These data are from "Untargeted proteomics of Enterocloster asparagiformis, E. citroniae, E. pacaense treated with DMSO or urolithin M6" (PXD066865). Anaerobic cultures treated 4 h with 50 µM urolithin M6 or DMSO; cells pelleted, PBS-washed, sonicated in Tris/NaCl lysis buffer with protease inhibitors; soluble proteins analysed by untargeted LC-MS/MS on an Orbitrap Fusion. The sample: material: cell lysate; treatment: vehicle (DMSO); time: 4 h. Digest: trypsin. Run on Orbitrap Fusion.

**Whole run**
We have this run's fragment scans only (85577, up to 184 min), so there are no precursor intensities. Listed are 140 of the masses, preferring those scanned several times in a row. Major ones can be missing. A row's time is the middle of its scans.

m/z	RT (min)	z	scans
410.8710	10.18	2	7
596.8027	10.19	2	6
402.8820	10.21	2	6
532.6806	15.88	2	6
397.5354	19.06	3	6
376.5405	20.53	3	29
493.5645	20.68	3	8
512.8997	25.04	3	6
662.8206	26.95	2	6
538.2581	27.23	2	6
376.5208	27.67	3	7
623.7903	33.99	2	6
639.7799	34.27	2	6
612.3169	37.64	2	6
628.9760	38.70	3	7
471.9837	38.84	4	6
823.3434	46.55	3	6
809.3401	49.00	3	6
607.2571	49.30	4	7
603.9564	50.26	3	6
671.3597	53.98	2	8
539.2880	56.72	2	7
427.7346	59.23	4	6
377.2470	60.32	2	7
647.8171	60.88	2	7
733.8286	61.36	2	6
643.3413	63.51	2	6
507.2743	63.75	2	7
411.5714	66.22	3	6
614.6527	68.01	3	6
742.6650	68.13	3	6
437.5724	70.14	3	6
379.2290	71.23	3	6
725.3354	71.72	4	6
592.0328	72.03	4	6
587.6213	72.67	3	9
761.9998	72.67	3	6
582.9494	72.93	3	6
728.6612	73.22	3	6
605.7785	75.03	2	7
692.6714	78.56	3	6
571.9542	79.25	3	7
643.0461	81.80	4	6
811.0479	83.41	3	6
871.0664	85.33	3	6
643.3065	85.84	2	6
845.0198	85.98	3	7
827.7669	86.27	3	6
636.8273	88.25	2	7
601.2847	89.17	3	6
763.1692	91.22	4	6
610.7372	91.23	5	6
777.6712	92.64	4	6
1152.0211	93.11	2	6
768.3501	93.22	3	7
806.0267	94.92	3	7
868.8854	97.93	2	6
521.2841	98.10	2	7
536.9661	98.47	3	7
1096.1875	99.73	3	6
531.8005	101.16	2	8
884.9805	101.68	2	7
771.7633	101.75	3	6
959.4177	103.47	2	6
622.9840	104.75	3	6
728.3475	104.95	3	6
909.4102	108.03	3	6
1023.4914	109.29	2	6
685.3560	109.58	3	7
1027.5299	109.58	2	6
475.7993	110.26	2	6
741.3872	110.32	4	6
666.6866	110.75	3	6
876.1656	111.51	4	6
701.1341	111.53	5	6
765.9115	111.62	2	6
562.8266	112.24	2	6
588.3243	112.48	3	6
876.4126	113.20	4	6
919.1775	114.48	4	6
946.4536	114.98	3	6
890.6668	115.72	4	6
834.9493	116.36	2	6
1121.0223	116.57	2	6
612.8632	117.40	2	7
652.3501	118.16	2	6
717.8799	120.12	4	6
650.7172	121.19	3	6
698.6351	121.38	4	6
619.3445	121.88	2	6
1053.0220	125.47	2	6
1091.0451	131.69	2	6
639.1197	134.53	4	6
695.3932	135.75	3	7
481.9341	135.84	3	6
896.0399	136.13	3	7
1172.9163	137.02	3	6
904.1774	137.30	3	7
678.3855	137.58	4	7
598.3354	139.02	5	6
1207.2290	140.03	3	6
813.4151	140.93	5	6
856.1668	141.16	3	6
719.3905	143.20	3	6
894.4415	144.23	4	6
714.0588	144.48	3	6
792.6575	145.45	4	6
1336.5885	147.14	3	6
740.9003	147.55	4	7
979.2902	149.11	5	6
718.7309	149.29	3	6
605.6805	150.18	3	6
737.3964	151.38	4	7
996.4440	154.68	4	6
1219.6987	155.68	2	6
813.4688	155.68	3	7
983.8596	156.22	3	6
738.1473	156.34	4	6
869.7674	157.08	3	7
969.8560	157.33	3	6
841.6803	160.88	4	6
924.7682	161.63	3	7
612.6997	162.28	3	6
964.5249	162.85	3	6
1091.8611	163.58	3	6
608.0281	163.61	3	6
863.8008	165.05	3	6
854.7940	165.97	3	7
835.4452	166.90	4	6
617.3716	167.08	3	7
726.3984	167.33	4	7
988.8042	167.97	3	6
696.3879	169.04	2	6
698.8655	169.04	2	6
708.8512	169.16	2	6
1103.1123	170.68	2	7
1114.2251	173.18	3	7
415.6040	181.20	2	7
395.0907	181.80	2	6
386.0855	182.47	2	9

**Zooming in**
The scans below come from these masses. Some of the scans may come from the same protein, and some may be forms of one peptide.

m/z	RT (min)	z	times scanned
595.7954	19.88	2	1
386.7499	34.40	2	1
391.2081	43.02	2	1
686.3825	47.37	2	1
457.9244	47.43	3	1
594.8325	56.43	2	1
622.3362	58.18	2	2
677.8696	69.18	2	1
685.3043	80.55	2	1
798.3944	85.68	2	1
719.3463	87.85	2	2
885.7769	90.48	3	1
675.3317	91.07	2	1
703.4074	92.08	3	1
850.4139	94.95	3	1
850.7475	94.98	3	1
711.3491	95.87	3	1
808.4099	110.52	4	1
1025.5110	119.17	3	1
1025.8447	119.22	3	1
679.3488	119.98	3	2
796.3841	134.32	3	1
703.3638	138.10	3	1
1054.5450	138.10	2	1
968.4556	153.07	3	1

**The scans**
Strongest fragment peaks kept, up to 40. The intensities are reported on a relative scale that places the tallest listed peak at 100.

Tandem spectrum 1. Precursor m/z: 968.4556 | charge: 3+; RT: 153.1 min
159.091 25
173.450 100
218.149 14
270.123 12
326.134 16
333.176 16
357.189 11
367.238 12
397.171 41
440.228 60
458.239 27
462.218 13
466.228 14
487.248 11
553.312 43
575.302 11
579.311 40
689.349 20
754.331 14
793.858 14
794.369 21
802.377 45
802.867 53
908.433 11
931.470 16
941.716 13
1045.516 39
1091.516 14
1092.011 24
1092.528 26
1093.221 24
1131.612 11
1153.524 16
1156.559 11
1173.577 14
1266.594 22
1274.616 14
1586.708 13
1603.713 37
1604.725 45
Proposed peptides: no confident match

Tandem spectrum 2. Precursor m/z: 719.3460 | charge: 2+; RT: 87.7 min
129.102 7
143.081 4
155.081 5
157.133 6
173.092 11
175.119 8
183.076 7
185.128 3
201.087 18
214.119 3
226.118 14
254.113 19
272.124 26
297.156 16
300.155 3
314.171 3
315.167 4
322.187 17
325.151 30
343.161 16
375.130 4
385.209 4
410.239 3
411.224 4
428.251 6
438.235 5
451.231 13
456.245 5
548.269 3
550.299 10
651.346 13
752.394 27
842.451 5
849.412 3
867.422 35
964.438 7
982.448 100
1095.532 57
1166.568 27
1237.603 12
Proposed peptides:
- EAAALDDTTVEFR (0.99)
From: Peptide/nickel transport system substrate-binding protein (ABID13_004945, A0ABV2G4T2, Enterocloster citroniae)
Peaks accounted for: y(8) (982.448) | y(9) (1095.532) | y(7) (867.422) | b(4)-H2O (325.151) | y(10) (1166.568) | y(6) (752.394) | b(3) (272.124) | b(3)-H2O (254.113) | b(2) (201.087) | y(2) (322.187) | b(4) (343.161) | y(5) (651.346) | y(3) (451.231) | y(11) (1237.603) | a(2) (173.092) | y(4) (550.299) | y(1) (175.119) | b(2)-H2O (183.076) | y(8)-H2O (964.438) | internal-AL-CO (157.133) | a(5) (428.251) | b(5)-H2O (438.235) | b(5) (456.245) | a(4) (315.167) | internal-AA (143.081) | internal-AAA (214.119) | internal-AL (185.128) | internal-ALD (300.155) | y(9)²⁺ (548.269) | y(7)-H2O (849.412)

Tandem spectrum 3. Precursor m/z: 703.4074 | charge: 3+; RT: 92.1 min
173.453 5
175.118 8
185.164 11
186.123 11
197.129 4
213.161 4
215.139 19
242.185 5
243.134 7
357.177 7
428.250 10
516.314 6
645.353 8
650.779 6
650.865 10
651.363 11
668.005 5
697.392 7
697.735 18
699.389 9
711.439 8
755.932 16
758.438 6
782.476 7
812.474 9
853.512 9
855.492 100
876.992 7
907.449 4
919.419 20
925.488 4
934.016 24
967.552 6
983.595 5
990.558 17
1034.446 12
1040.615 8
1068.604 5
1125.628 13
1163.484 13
Proposed peptides:
- KLNEILAANTGKPLEVIER (0.99)
From: ATP-dependent Clp protease proteolytic subunit (clpP, C0D190, [Clostridium] asparagiforme)
Peaks accounted for: y(7) (855.492) | y(17)²⁺ (934.016) | internal-EI-CO (215.139) | prec-NH3³⁺ (697.735) | y(18)²⁺ (990.558) | y(14)²⁺ (755.932) | b(11) (1125.628) | internal-GK (186.123) | internal-VI-CO (185.164) | y(7)²⁺ (428.250) | y(15)²⁺ (812.474) | y(13)²⁺ (699.389) | b(8) (853.512) | b(6) (711.439) | y(9) (1040.615) | y(5) (645.353) | y(1) (175.118) | internal-EI (243.134) | b(7) (782.476) | internal-LNE (357.177) | y(16)²⁺ (876.992) | b(9) (967.552) | y(6) (758.438) | y(4) (516.314) | b(10) (1068.604) | b(2) (242.185) | y(8) (983.595) | internal-VI (213.161)

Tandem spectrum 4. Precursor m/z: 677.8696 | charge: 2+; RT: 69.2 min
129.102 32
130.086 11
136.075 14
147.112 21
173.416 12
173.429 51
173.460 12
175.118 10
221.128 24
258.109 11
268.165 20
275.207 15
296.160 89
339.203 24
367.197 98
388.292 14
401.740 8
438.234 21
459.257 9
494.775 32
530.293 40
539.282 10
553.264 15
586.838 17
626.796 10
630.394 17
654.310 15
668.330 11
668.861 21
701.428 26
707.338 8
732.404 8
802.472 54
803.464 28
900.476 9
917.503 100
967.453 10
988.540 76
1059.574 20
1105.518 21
Proposed peptides:
- [Gln->pyro-Glu]-QALAADTANQLKK (0.99)
From: Peptide/nickel transport system substrate-binding protein (ABID13_004945, A0ABV2G4T2, Enterocloster citroniae)
Peaks accounted for: y(8) (917.503) | b(4) (367.197) | b(3) (296.160) | y(9) (988.540) | y(7) (802.472) | y(10)²⁺ (530.293) | y(1)-H2O (129.102) | y(9)²⁺ (494.775) | y(6) (701.428) | a(4) (339.203) | y(1) (147.112) | prec-H2O²⁺ (668.861) | b(5) (438.234) | y(10) (1059.574) | a(3) (268.165) | y(5) (630.394) | y(11)²⁺ (586.838) | y(2) (275.207) | b(7) (654.310) | b(6) (553.264) | y(3) (388.292) | internal-AAD (258.109) | y(1)-NH3 (130.086) | b(10) (967.453) | y(8)²⁺ (459.257) | y(8)-NH3 (900.476) | y(7)²⁺ (401.740) | b(8)-H2O (707.338)

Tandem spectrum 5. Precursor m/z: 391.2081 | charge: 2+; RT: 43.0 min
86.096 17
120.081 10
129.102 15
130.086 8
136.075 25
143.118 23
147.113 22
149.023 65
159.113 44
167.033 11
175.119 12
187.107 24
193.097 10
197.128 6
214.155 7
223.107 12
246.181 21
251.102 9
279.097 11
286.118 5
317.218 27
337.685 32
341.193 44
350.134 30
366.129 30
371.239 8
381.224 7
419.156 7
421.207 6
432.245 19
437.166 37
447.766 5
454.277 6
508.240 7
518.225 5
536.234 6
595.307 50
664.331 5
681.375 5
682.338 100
Proposed peptides:
- VSYDAVK (0.99)
From: Peptide/nickel transport system substrate-binding protein (ABID13_004945, A0ABV2G4T2, Enterocloster citroniae)
Peaks accounted for: y(6) (682.338) | y(5) (595.307) | a(2) (159.113) | internal-SYDA (437.166) | internal-YDA (350.134) | internal-SYD (366.129) | y(3) (317.218) | Imm-Y (136.075) | b(2) (187.107) | y(1) (147.113) | y(2) (246.181) | y(4) (432.245) | y(1)-H2O (129.102) | internal-SY-CO (223.107) | internal-YD (279.097) | internal-SY (251.102) | y(1)-NH3 (130.086) | a(5) (508.240) | b(5) (536.234) | y(6)-H2O (664.331) | b(5)-H2O (518.225)

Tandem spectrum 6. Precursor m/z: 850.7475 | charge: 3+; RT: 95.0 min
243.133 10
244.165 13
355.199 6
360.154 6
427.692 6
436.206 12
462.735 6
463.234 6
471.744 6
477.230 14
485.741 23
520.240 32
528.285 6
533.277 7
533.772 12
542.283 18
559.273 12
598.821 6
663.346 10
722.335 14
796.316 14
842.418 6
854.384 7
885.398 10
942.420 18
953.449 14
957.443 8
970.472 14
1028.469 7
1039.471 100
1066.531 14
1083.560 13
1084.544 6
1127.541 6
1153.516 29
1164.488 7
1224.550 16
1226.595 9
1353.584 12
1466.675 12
Proposed peptides:
- QWDKGQQVILEANPGYYGEEPK isolated at M+1 (0.99)
From: Peptide/nickel transport system substrate-binding protein (ABID13_004945, A0ABV2G4T2, Enterocloster citroniae)
Peaks accounted for: y(9) (1039.471) | y(9)²⁺ (520.240) | y(10) (1153.516) | b(8)²⁺ (485.741) | y(8) (942.420) | b(9)²⁺ (542.283) | y(11) (1224.550) | y(6) (722.335) | b(9)-NH3 (1066.531) | b(8)-NH3 (953.449) | b(8)-NH3²⁺ (477.230) | b(8) (970.472) | y(2) (244.165) | b(9) (1083.560) | b(7)²⁺ (436.206) | y(13) (1466.675) | b(9)-NH3²⁺ (533.772) | y(12) (1353.584) | y(5) (559.273) | y(7) (885.398) | internal-LE (243.133) | b(11)²⁺ (663.346) | b(7)-NH3 (854.384) | b(9)-H2O²⁺ (533.277) | b(10)²⁺ (598.821) | b(7)-NH3²⁺ (427.692) | y(3)-H2O (355.199)

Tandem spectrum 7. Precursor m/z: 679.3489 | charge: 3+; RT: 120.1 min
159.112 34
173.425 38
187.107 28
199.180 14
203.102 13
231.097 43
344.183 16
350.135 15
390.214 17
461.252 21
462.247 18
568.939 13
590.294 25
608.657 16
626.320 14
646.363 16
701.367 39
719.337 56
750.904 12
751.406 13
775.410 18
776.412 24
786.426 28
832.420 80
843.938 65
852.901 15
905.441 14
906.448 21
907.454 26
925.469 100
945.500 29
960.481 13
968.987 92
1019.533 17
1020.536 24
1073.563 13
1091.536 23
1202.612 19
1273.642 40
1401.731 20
Proposed peptides:
- VSYDAVKAEQILEEAGWK (0.99)
From: Peptide/nickel transport system substrate-binding protein (ABID13_004945, A0ABV2G4T2, Enterocloster citroniae)
Peaks accounted for: y(16)²⁺ (925.469) | y(17)²⁺ (968.987) | y(7) (832.420) | y(15)²⁺ (843.938) | y(6) (719.337) | y(11) (1273.642) | y(12)²⁺ (701.367) | a(2) (159.112) | y(8) (945.500) | y(14)²⁺ (786.426) | b(2) (187.107) | y(5) (590.294) | b(10) (1091.536) | y(4) (461.252) | y(12) (1401.731) | y(10) (1202.612) | y(3) (390.214) | internal-YDA (350.135) | y(13)²⁺ iso1 (751.406) | y(17)-NH3²⁺ (960.481) | y(9) (1073.563) | y(13)²⁺ (750.904)

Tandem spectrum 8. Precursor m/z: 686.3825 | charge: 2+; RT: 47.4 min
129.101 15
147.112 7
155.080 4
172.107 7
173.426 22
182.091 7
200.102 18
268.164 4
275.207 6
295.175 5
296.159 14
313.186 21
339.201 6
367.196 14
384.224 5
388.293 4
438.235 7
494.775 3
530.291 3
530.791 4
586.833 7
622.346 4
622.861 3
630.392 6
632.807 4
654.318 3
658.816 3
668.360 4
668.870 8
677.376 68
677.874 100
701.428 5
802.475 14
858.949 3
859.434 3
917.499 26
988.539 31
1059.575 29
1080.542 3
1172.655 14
Relative to scan 4, the neutral mass is about 17.03 Da heavier. Recurring here: that scan's y(6), y(7), y(8), y(9), y(9)²⁺, y(10), y(10)²⁺ and y(11)²⁺. Shifted by that mass: scan 4's b(3) to 313.186, b(4) to 384.224.
Proposed peptides:
- QALAADTANQLKK (0.99)
From: Peptide/nickel transport system substrate-binding protein (ABID13_004945, A0ABV2G4T2, Enterocloster citroniae)
Peaks accounted for: prec-NH3²⁺ (677.874) | prec-H2O²⁺ (677.376) | y(9) (988.539) | y(10) (1059.575) | y(8) (917.499) | b(3) (313.186) | b(2) (200.102) | y(1)-H2O (129.101) | y(7) (802.475) | y(11) (1172.655) | b(4)-NH3 (367.196) | b(3)-NH3 (296.159) | y(11)²⁺ (586.833) | b(2)-H2O (182.091) | a(2) (172.107) | y(1) (147.112) | b(5)-NH3 (438.235) | y(5) (630.392) | y(2) (275.207) | y(6) (701.428) | b(4) (384.224) | b(3)-H2O (295.175) | y(3) (388.293) | y(12)²⁺ (622.346) | y(10)²⁺ iso1 (530.791) | y(10)²⁺ (530.291) | y(9)²⁺ (494.775)

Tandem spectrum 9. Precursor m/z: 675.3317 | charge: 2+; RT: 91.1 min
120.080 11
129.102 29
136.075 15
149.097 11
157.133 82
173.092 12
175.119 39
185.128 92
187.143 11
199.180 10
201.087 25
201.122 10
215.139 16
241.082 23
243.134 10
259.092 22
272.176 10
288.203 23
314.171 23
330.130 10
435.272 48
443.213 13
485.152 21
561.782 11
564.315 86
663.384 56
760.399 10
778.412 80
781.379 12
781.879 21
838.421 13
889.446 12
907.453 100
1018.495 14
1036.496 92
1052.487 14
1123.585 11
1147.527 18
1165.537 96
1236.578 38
Proposed peptides:
- LAEEEDVEFIR (0.99)
From: Glutamine synthetase (glnA, C0CXE1, [Clostridium] asparagiforme)
Peaks accounted for: y(7) (907.453) | y(9) (1165.537) | y(8) (1036.496) | b(2) (185.128) | y(4) (564.315) | a(2) (157.133) | y(6) (778.412) | y(5) (663.384) | y(3) (435.272) | y(1) (175.119) | y(10) (1236.578) | internal-AE (201.087) | b(3) (314.171) | y(2) (288.203) | internal-EE-H2O (241.082) | internal-EE (259.092) | y(9)-H2O (1147.527) | b(4) (443.213) | internal-AE-CO (173.092) | y(7)-H2O (889.446) | Imm-F (120.080) | y(6)-H2O (760.399) | internal-AEE (330.130)

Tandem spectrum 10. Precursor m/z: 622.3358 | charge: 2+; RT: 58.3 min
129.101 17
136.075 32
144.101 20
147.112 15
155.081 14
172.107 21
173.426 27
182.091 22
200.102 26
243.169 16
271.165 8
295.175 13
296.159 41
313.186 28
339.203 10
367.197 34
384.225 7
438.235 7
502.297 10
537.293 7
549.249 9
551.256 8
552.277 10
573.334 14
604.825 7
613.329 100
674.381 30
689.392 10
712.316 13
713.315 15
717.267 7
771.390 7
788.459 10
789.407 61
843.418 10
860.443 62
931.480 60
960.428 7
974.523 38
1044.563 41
Compared with scan 8, this peptide measures about 128.09 Da lighter. Shared peaks include scan 8's b(2), b(3), b(4) and y(1). Shifted by that mass: that scan's y(5) to 502.297 (y(4) here), y(6) to 573.334 (y(5) here), y(7) to 674.381 (y(6) here), y(8) to 789.407 (y(7) here), y(9) to 860.443 (y(8) here).
Proposed peptides:
- QALAADTANQLK (0.99)
From: Peptide/nickel transport system substrate-binding protein (ABID13_004945, A0ABV2G4T2, Enterocloster citroniae)
Peaks accounted for: prec-H2O²⁺ (613.329) | y(8) (860.443) | y(7) (789.407) | y(9) (931.480) | b(3)-NH3 (296.159) | y(10) (1044.563) | b(4)-NH3 (367.197) | y(6) (674.381) | b(3) (313.186) | b(2) (200.102) | b(2)-H2O (182.091) | a(2) (172.107) | y(1)-H2O (129.101) | y(2)-NH3 (243.169) | y(1) (147.112) | y(5) (573.334) | b(3)-H2O (295.175) | y(4) (502.297) | b(6)-H2O (552.277) | y(8)-NH3 (843.418) | y(7)-H2O (771.390) | b(5)-NH3 (438.235) | b(4) (384.225)

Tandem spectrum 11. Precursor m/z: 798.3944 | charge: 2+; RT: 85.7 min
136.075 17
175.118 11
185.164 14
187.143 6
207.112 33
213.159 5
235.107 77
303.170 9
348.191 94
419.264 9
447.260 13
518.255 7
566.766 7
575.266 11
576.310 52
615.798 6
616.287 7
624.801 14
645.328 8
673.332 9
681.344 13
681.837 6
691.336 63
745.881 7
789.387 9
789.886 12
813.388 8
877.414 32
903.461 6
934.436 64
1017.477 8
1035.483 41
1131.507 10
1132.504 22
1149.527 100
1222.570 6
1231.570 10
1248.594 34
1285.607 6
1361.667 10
Proposed peptides: no reliable match

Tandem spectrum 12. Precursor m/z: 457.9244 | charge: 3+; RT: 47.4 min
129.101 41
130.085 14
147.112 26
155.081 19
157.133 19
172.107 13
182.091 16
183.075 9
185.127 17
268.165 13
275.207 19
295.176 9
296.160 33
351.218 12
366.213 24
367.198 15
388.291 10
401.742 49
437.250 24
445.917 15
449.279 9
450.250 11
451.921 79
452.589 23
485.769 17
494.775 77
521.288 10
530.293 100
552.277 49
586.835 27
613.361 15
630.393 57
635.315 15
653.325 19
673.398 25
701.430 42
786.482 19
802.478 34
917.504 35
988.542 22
Same neutral mass as scan 8, at another charge and at about the same time. The peaks in common include that scan's y(5), y(6), y(7), y(8), y(9), y(9)²⁺, y(10)²⁺ and y(11)²⁺.
Proposed peptides:
- QALAADTANQLKK (0.99)
From: Peptide/nickel transport system substrate-binding protein (ABID13_004945, A0ABV2G4T2, Enterocloster citroniae)
Peaks accounted for: y(10)²⁺ (530.293) | prec-H2O³⁺ (451.921) | y(9)²⁺ (494.775) | y(5) (630.393) | y(7)²⁺ (401.742) | b(6)-H2O (552.277) | y(6) (701.430) | y(1)-H2O (129.101) | y(8) (917.504) | y(7) (802.478) | b(3)-NH3 (296.160) | y(11)²⁺ (586.835) | y(1) (147.112) | b(5)-H2O (437.250) | b(4)-H2O (366.213) | y(9) (988.542) | y(2) (275.207) | b(7)-H2O (653.325) | internal-AL-CO (157.133) | y(9)-H2O²⁺ (485.769) | internal-AL (185.127) | b(2)-H2O (182.091) | b(4)-NH3 (367.198) | y(5)-NH3 (613.361) | y(1)-NH3 (130.085) | a(2) (172.107) | y(6)²⁺ (351.218) | y(8)-H2O²⁺ (450.250) | y(10)-H2O²⁺ (521.288) | y(3) (388.291) | b(3)-H2O (295.176) | b(2)-NH3 (183.075)

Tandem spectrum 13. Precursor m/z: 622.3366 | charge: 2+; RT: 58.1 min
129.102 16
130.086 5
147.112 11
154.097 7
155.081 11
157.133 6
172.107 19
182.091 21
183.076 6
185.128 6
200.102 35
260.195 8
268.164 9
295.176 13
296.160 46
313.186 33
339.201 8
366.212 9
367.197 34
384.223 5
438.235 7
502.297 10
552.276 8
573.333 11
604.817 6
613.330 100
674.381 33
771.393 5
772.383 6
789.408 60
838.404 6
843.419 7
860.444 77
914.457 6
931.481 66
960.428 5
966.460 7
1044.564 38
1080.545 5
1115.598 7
Same precursor as scan 10 and at about the same time. Recurring here: scan 10's y(1), y(4), y(5), y(6), y(7), y(8), y(9) and y(10).
Proposed peptides:
- QALAADTANQLK (0.99)
From: Peptide/nickel transport system substrate-binding protein (ABID13_004945, A0ABV2G4T2, Enterocloster citroniae)
Peaks accounted for: prec-H2O²⁺ (613.330) | y(8) (860.444) | y(9) (931.481) | y(7) (789.408) | b(3)-NH3 (296.160) | y(10) (1044.564) | b(2) (200.102) | b(4)-NH3 (367.197) | b(3) (313.186) | y(6) (674.381) | b(2)-H2O (182.091) | a(2) (172.107) | y(1)-H2O (129.102) | b(3)-H2O (295.176) | y(1) (147.112) | y(5) (573.333) | y(4) (502.297) | b(4)-H2O (366.212) | y(2) (260.195) | b(6)-H2O (552.276) | b(5)-NH3 (438.235) | y(8)-NH3 (843.419) | b(10)-H2O (966.460) | y(11) (1115.598) | internal-AL (185.128) | b(2)-NH3 (183.076) | b(9)-H2O (838.404) | internal-AL-CO (157.133) | y(7)-NH3 (772.383) | y(9)-NH3 (914.457) | b(4) (384.223) | y(7)-H2O (771.393) | y(1)-NH3 (130.086)

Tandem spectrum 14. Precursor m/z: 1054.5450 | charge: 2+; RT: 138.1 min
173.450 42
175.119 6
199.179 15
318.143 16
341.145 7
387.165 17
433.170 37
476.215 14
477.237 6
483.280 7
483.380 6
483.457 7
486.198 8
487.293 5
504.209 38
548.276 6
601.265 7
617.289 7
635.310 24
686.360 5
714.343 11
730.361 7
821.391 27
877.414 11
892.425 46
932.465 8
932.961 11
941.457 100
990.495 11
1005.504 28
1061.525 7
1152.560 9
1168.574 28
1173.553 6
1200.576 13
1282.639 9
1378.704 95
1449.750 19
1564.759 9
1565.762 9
Proposed peptides:
- LIPGYDAPIYIAWSATSNR (0.99)
From: Glutamine synthetase (glnA, C0CXE1, [Clostridium] asparagiforme)
Peaks accounted for: y(17)²⁺ (941.457) | y(12) (1378.704) | y(8) (892.425) | internal-PGYDA (504.209) | internal-PGYD (433.170) | y(9) (1005.504) | y(10) (1168.574) | y(7) (821.391) | y(6) (635.310) | y(13) (1449.750) | internal-PGY (318.143) | a(2) (199.179) | y(17)-H2O²⁺ iso1 (932.961) | y(14) iso1 (1565.762) | y(14) (1564.759) | y(17)-H2O²⁺ (932.465) | y(6)-H2O (617.289) | y(4) (477.237) | y(1) (175.119) | y(5) (548.276) | internal-PIYI (487.293)

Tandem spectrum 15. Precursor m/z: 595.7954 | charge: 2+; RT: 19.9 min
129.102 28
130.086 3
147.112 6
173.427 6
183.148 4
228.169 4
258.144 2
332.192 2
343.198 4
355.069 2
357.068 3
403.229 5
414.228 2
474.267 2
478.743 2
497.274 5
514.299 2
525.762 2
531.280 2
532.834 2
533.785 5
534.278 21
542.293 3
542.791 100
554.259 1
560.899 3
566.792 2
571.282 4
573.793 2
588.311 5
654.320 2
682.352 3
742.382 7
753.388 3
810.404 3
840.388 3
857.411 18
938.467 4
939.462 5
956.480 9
Proposed peptides: unidentified

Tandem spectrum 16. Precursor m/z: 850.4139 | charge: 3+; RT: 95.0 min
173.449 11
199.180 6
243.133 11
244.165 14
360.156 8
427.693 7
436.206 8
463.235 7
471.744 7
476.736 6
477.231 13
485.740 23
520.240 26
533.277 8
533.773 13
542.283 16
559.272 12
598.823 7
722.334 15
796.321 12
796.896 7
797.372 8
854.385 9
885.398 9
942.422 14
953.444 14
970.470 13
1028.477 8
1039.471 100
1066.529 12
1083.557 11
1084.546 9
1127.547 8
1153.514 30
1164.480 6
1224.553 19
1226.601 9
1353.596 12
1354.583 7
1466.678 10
Proposed peptides:
- QWDKGQQVILEANPGYYGEEPK (0.99)
From: Peptide/nickel transport system substrate-binding protein (ABID13_004945, A0ABV2G4T2, Enterocloster citroniae)
Peaks accounted for: y(9) (1039.471) | y(10) (1153.514) | y(9)²⁺ (520.240) | b(8)²⁺ (485.740) | y(11) (1224.553) | b(9)²⁺ (542.283) | y(6) (722.334) | b(8)-NH3 (953.444) | y(2) (244.165) | y(8) (942.422) | b(9)-NH3²⁺ (533.773) | b(8)-NH3²⁺ (477.231) | b(8) (970.470) | b(9)-NH3 (1066.529) | y(12) (1353.596) | y(5) (559.272) | b(9) (1083.557) | internal-LE (243.133) | y(13) (1466.678) | b(7)-NH3 (854.385) | y(7) (885.398) | b(7)²⁺ (436.206) | b(9)-H2O²⁺ (533.277) | b(7)-NH3²⁺ (427.693) | b(10)²⁺ (598.823) | b(8)-H2O²⁺ (476.736)

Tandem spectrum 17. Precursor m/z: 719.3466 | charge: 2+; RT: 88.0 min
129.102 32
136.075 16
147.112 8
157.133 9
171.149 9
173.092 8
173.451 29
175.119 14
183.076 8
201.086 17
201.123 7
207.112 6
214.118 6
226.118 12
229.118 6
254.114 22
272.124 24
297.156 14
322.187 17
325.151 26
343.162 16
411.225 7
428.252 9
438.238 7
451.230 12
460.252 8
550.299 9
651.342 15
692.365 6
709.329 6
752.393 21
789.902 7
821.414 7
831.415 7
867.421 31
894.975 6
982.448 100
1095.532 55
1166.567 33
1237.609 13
Same precursor as scan 2 and at about the same time. The peaks in common include scan 2's y(4), y(5), y(6), y(7), y(8), y(9), y(10) and y(11).
Proposed peptides:
- EAAALDDTTVEFR (0.99)
From: Peptide/nickel transport system substrate-binding protein (ABID13_004945, A0ABV2G4T2, Enterocloster citroniae)
Peaks accounted for: y(8) (982.448) | y(9) (1095.532) | y(10) (1166.567) | y(7) (867.421) | b(4)-H2O (325.151) | b(3) (272.124) | b(3)-H2O (254.114) | y(6) (752.393) | b(2) (201.086) | y(2) (322.187) | b(4) (343.162) | y(5) (651.342) | y(1) (175.119) | y(11) (1237.609) | y(3) (451.230) | y(4) (550.299) | b(2)-H2O (183.076) | a(2) (173.092) | internal-TV (201.123) | b(5)-H2O (438.238) | internal-LD (229.118) | internal-AAA (214.118)

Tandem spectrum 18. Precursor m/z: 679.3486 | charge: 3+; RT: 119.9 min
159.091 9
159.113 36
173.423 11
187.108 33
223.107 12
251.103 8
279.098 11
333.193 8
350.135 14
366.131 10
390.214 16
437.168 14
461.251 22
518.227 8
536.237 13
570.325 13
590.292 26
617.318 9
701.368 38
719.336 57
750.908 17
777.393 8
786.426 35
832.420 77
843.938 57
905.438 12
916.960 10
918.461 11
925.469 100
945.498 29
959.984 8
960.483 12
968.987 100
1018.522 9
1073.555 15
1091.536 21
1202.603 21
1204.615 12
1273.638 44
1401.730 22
Same precursor as scan 7 and at about the same time. The peaks in common include scan 7's y(11), y(12), y(12)²⁺, y(13)²⁺, y(14)²⁺, y(15)²⁺, y(16)²⁺ and y(17)²⁺.
Proposed peptides:
- VSYDAVKAEQILEEAGWK (0.99)
From: Peptide/nickel transport system substrate-binding protein (ABID13_004945, A0ABV2G4T2, Enterocloster citroniae)
Peaks accounted for: y(16)²⁺ (925.469) | y(17)²⁺ (968.987) | y(7) (832.420) | y(6) (719.336) | y(15)²⁺ (843.938) | y(11) (1273.638) | y(12)²⁺ (701.368) | a(2) (159.113) | y(14)²⁺ (786.426) | b(2) (187.108) | y(8) (945.498) | y(5) (590.292) | y(4) (461.251) | y(12) (1401.730) | b(10) (1091.536) | y(10) (1202.603) | y(13)²⁺ (750.908) | y(3) (390.214) | y(9) (1073.555) | internal-SYDA (437.168) | internal-YDA (350.135) | b(5) (536.237) | internal-SY-CO (223.107) | y(17)-H2O²⁺ iso1 (960.483) | b(11) (1204.615) | internal-YD (279.098) | internal-SYD (366.131) | y(16)-NH3²⁺ (916.960) | y(16)³⁺ (617.318) | Imm-W (159.091) | prec²⁺ (1018.522) | y(17)-H2O²⁺ (959.984) | internal-SY (251.103) | y(2) (333.193) | b(5)-H2O (518.227)

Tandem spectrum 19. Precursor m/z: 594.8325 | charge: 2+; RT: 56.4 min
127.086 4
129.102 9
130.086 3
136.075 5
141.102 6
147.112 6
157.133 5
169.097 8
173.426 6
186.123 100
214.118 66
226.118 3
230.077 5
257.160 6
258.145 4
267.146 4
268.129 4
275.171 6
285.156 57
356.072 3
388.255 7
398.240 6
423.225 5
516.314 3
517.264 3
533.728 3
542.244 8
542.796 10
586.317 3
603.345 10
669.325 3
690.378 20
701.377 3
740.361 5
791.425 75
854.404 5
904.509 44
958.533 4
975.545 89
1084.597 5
Proposed peptides:
- NVAITSSQLQK (0.99)
From: Glutamine synthetase (glnA, C0CXE1, [Clostridium] asparagiforme)
Peaks accounted for: a(2) (186.123) | y(9) (975.545) | y(7) (791.425) | b(2) (214.118) | b(3) (285.156) | y(8) (904.509) | y(6) (690.378) | y(5) (603.345) | y(1)-H2O (129.102) | y(3) (388.255) | a(3) (257.160) | y(1) (147.112) | y(2) (275.171) | b(4) (398.240) | b(3)-NH3 (268.129) | y(2)-NH3 (258.145) | b(3)-H2O (267.146) | y(4) (516.314) | y(1)-NH3 (130.086) | b(6) (586.317)

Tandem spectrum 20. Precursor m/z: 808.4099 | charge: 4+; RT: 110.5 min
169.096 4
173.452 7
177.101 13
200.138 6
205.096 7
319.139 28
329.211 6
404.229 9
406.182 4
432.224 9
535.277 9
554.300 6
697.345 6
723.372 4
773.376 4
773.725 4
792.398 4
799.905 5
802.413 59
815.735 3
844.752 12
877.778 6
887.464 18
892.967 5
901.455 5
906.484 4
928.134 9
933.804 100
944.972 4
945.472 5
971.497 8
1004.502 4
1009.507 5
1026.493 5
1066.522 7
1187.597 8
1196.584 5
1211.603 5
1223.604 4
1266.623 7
Proposed peptides:
- GFNLPAVSAGGKNEDGIPLGNDFTSDVQVRR (0.99)
From: Peptide/nickel transport system substrate-binding protein (ABID13_004945, A0ABV2G4T2, Enterocloster citroniae)
Peaks accounted for: y(27)³⁺ (933.804) | y(14)²⁺ (802.413) | b(3) (319.139) | y(16)²⁺ (887.464) | a(2) (177.101) | y(24)³⁺ (844.752) | b(4) (432.224) | y(14)³⁺ (535.277) | a(4) (404.229) | y(22)²⁺ (1187.597) | b(11) (971.497) | b(2) (205.096) | y(24)²⁺ (1266.623) | y(19)²⁺ (1066.522) | y(5)²⁺ (329.211) | y(9)²⁺ (554.300) | y(25)³⁺ (877.778) | y(12)²⁺ (697.345) | y(18)²⁺ (1009.507) | y(17)²⁺ iso1 (945.472) | y(26)³⁺ (901.455) | internal-PA (169.096) | y(17)²⁺ (944.972) | y(23)³⁺ (815.735)

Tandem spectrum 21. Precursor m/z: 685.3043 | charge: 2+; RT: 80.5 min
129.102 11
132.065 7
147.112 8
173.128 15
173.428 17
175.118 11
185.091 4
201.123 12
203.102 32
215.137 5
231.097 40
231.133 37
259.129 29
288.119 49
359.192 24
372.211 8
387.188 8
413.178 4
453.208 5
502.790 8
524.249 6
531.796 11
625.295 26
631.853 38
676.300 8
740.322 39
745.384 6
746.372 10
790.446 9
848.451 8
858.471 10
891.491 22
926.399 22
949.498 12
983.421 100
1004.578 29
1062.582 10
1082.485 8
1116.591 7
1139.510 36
Proposed peptides:
- TEGVGWDTAYDR (0.99)
From: Peptide/nickel transport system substrate-binding protein (ABID13_004945, A0ABV2G4T2, Enterocloster citroniae)
Peaks accounted for: y(8) (983.421) | b(3) (288.119) | b(2) (231.097) | y(6) (740.322) | y(10) (1139.510) | a(2) (203.102) | y(5) (625.295) | a(4) (359.192) | y(7) (926.399) | y(1) (175.118) | y(9) (1082.485) | b(4) (387.188) | prec-H2O²⁺ (676.300) | y(4) (524.249) | y(3) (453.208)

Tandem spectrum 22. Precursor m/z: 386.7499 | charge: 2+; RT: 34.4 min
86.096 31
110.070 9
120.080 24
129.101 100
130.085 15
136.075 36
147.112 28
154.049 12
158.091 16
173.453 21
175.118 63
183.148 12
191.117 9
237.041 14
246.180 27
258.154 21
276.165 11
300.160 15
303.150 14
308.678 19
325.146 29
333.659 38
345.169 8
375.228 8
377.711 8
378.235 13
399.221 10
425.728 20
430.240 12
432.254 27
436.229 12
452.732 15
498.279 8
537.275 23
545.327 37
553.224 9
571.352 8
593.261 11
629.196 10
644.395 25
Proposed peptides:
- KVGIEVK (0.90)
From: Peptide/nickel transport system substrate-binding protein (ABID13_004945, A0ABV2G4T2, Enterocloster citroniae)
Peaks accounted for: y(1)-H2O (129.101) | y(5) (545.327) | Imm-L/I (86.096) | y(1) (147.112) | y(2) (246.180) | y(6) (644.395) | y(1)-NH3 (130.085) | prec-NH3²⁺ (378.235) | internal-VGIE (399.221)

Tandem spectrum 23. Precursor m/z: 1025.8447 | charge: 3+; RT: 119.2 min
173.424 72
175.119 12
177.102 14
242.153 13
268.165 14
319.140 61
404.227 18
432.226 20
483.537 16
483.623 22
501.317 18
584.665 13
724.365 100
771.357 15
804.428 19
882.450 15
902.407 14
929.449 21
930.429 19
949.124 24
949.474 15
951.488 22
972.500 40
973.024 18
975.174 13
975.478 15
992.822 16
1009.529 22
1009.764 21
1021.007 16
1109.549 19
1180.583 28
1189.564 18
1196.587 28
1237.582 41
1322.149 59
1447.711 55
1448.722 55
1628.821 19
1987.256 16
Proposed peptides:
- GFNLPAVSAGGKNEDGIPLGNDFTSDVQVR isolated at M+1 (0.90)
From: Peptide/nickel transport system substrate-binding protein (ABID13_004945, A0ABV2G4T2, Enterocloster citroniae)
Peaks accounted for: y(13)²⁺ (724.365) | b(3) (319.140) | y(26)²⁺ (1322.149) | y(13) iso1 (1448.722) | y(13) (1447.711) | y(11) (1237.582) | b(13)-NH3 (1196.587) | y(8) (951.488) | b(4) (432.226) | y(7) (804.428) | y(21)²⁺ (1109.549) | y(4) (501.317) | a(4) (404.227) | a(2) (177.102) | internal-PAV (268.165) | y(1) (175.119)

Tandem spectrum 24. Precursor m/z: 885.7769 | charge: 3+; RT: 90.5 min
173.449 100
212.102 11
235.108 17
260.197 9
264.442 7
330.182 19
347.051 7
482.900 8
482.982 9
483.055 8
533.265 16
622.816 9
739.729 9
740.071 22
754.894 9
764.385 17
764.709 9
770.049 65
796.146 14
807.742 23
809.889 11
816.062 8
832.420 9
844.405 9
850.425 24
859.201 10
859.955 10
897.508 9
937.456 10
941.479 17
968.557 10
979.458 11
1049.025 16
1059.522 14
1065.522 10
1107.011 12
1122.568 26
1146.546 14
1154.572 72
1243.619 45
Proposed peptides:
- FSLPNSQIM[Oxidation]IHQPSGGAQGQATEIK (0.90)
From: ATP-dependent Clp protease proteolytic subunit (clpP, C0D190, [Clostridium] asparagiforme)
Peaks accounted for: y(22)²⁺ (1154.572) | y(22)³⁺ (770.049) | y(13) (1243.619) | y(22)-CH4SO²⁺ (1122.568) | y(23)³⁺ (807.742) | b(3)-H2O (330.182) | y(18)²⁺ (941.479) | b(2) (235.108) | y(20)²⁺ (1049.025) | y(2) (260.197)

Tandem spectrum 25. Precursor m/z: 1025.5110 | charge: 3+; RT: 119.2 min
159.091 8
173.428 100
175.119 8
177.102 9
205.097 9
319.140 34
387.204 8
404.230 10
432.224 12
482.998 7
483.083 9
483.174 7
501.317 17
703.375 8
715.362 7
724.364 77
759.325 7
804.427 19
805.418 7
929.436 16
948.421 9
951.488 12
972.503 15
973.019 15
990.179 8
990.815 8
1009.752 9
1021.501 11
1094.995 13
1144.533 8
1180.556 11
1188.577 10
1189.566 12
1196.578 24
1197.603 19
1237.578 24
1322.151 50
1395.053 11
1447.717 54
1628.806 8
Against scan 20, this peptide measures about 156.10 Da lighter. Recurring here: scan 20's b(2), b(3) and b(4). Shifted by that mass, divided by the ion's charge: that scan's y(14)²⁺ to 724.364 (y(13)²⁺ here), y(24)²⁺ to 1188.577 (y(23)²⁺ here).
Proposed peptides:
- GFNLPAVSAGGKNEDGIPLGNDFTSDVQVR (0.90)
From: Peptide/nickel transport system substrate-binding protein (ABID13_004945, A0ABV2G4T2, Enterocloster citroniae)
Peaks accounted for: y(13)²⁺ (724.364) | y(13) (1447.717) | y(26)²⁺ (1322.151) | b(3) (319.140) | y(11) (1237.578) | y(7) (804.427) | y(4) (501.317) | y(8) (951.488) | b(4) (432.224) | y(10) (1180.556) | a(4) (404.230) | y(23)²⁺ (1188.577) | a(2) (177.102) | b(2) (205.097) | y(6) (703.375) | y(1) (175.119) | y(13)-H2O²⁺ (715.362)

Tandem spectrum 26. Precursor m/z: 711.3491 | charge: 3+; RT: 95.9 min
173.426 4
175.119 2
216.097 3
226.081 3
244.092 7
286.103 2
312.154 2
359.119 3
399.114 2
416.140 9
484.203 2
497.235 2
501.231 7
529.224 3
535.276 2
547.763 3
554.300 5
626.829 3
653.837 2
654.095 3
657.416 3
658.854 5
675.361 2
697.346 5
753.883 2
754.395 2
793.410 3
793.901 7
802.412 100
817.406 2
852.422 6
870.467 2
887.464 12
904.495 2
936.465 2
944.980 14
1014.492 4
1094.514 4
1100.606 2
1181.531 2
Against scan 20, this peptide measures about 1098.59 Da lighter. The peaks in common include that scan's y(9)²⁺, y(12)²⁺, y(14)²⁺, y(16)²⁺ and y(17)²⁺.
Proposed peptides:
- NEDGIPLGNDFTSDVQVRR (0.99)
From: Peptide/nickel transport system substrate-binding protein (ABID13_004945, A0ABV2G4T2, Enterocloster citroniae)
Peaks accounted for: y(14)²⁺ (802.412) | y(17)²⁺ (944.980) | y(16)²⁺ (887.464) | b(4) (416.140) | b(2) (244.092) | y(14)-NH3²⁺ (793.901) | a(5) (501.231) | y(12)²⁺ (697.346) | y(9)²⁺ (554.300) | y(5) (657.416) | y(14)-H2O²⁺ (793.410) | b(2)-H2O (226.081) | b(3) (359.119) | b(5) (529.224) | a(2) (216.097) | y(1) (175.119) | y(17)-NH3²⁺ (936.465) | y(13)²⁺ (753.883) | b(4)-NH3 (399.114) | internal-PLGND (497.235)

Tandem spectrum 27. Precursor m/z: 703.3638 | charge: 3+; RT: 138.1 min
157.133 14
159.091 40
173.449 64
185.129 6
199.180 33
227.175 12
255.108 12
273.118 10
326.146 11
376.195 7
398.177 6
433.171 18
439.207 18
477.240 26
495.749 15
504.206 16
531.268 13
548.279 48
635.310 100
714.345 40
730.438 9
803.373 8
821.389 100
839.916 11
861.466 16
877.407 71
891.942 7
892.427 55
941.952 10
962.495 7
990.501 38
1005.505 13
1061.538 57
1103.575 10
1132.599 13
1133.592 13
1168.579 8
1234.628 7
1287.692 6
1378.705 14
The same neutral mass as scan 14, at another charge and at about the same time. Recurring here: scan 14's y(4), y(5), y(6), y(7), y(8), y(9), y(10) and y(12).
Proposed peptides:
- LIPGYDAPIYIAWSATSNR (0.99)
From: Glutamine synthetase (glnA, C0CXE1, [Clostridium] asparagiforme)
Peaks accounted for: y(7) (821.389) | y(6) (635.310) | y(8) (892.427) | y(5) (548.279) | Imm-W (159.091) | a(2) (199.180) | y(4) (477.240) | internal-PGYD (433.171) | internal-PGYDA (504.206) | y(12) (1378.705) | internal-IA-CO (157.133) | y(9) (1005.505) | b(2) (227.175) | b(10) (1103.575) | y(7)-H2O (803.373) | y(10) (1168.579) | y(3) (376.195) | internal-IA (185.129) | b(12) (1287.692)

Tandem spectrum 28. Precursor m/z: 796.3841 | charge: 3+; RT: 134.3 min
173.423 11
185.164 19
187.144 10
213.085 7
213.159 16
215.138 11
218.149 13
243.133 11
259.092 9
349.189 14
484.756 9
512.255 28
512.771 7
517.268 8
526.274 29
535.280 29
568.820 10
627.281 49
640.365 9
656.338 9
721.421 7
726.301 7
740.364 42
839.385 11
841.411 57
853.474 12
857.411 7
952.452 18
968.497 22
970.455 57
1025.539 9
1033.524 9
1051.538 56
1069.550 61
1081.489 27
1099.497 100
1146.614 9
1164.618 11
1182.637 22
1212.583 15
Proposed peptides: unassigned

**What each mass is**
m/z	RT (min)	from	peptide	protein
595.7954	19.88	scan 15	not assigned	-
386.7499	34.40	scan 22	KVGIEVK	Peptide/nickel transport system substrate-binding protein (A0ABV2G4T2)
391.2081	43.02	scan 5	VSYDAVK	Peptide/nickel transport system substrate-binding protein (A0ABV2G4T2)
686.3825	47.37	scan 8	QALAADTANQLKK	Peptide/nickel transport system substrate-binding protein (A0ABV2G4T2)
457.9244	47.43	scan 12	QALAADTANQLKK	Peptide/nickel transport system substrate-binding protein (A0ABV2G4T2)
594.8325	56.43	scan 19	NVAITSSQLQK	glnA
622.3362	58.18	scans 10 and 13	QALAADTANQLK	Peptide/nickel transport system substrate-binding protein (A0ABV2G4T2)
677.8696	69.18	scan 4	[Gln->pyro-Glu]-QALAADTANQLKK	Peptide/nickel transport system substrate-binding protein (A0ABV2G4T2)
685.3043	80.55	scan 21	TEGVGWDTAYDR	Peptide/nickel transport system substrate-binding protein (A0ABV2G4T2)
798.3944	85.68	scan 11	not assigned	-
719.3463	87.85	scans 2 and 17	EAAALDDTTVEFR	Peptide/nickel transport system substrate-binding protein (A0ABV2G4T2)
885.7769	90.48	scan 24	FSLPNSQIM[Oxidation]IHQPSGGAQGQATEIK	clpP
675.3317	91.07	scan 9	LAEEEDVEFIR	glnA
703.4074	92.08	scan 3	KLNEILAANTGKPLEVIER	clpP
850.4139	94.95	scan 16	QWDKGQQVILEANPGYYGEEPK	Peptide/nickel transport system substrate-binding protein (A0ABV2G4T2)
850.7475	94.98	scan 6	QWDKGQQVILEANPGYYGEEPK isolated at M+1	Peptide/nickel transport system substrate-binding protein (A0ABV2G4T2)
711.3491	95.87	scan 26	NEDGIPLGNDFTSDVQVRR	Peptide/nickel transport system substrate-binding protein (A0ABV2G4T2)
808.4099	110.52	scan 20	GFNLPAVSAGGKNEDGIPLGNDFTSDVQVRR	Peptide/nickel transport system substrate-binding protein (A0ABV2G4T2)
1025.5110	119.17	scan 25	GFNLPAVSAGGKNEDGIPLGNDFTSDVQVR	Peptide/nickel transport system substrate-binding protein (A0ABV2G4T2)
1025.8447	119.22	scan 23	GFNLPAVSAGGKNEDGIPLGNDFTSDVQVR isolated at M+1	Peptide/nickel transport system substrate-binding protein (A0ABV2G4T2)
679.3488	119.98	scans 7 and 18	VSYDAVKAEQILEEAGWK	Peptide/nickel transport system substrate-binding protein (A0ABV2G4T2)
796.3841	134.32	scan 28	not assigned	-
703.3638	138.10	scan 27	LIPGYDAPIYIAWSATSNR	glnA
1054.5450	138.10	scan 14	LIPGYDAPIYIAWSATSNR	glnA
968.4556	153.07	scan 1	not assigned	-

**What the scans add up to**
- Scans 2, 4, 5, 6, 7, 8, 10, 12, 13, 16, 17, 18, 20, 21, 22, 23, 25 and 26: 11 peptides of Peptide/nickel transport system substrate-binding protein (ABID13_004945, A0ABV2G4T2, Enterocloster citroniae). These scans cover residues 179-191, 232-253, 305-335, 374-391 and 419-449 of its 571 residues.
- Scans 3 and 24: 2 peptides of ATP-dependent Clp protease proteolytic subunit (clpP, C0D190, [Clostridium] asparagiforme). These scans cover residues 113-137 and 149-167 of its 193 residues.
- Scans 9, 14, 19 and 27: 3 peptides of Glutamine synthetase (glnA, C0CXE1, [Clostridium] asparagiforme). These scans cover residues 12-22, 34-44 and 299-317 of its 445 residues.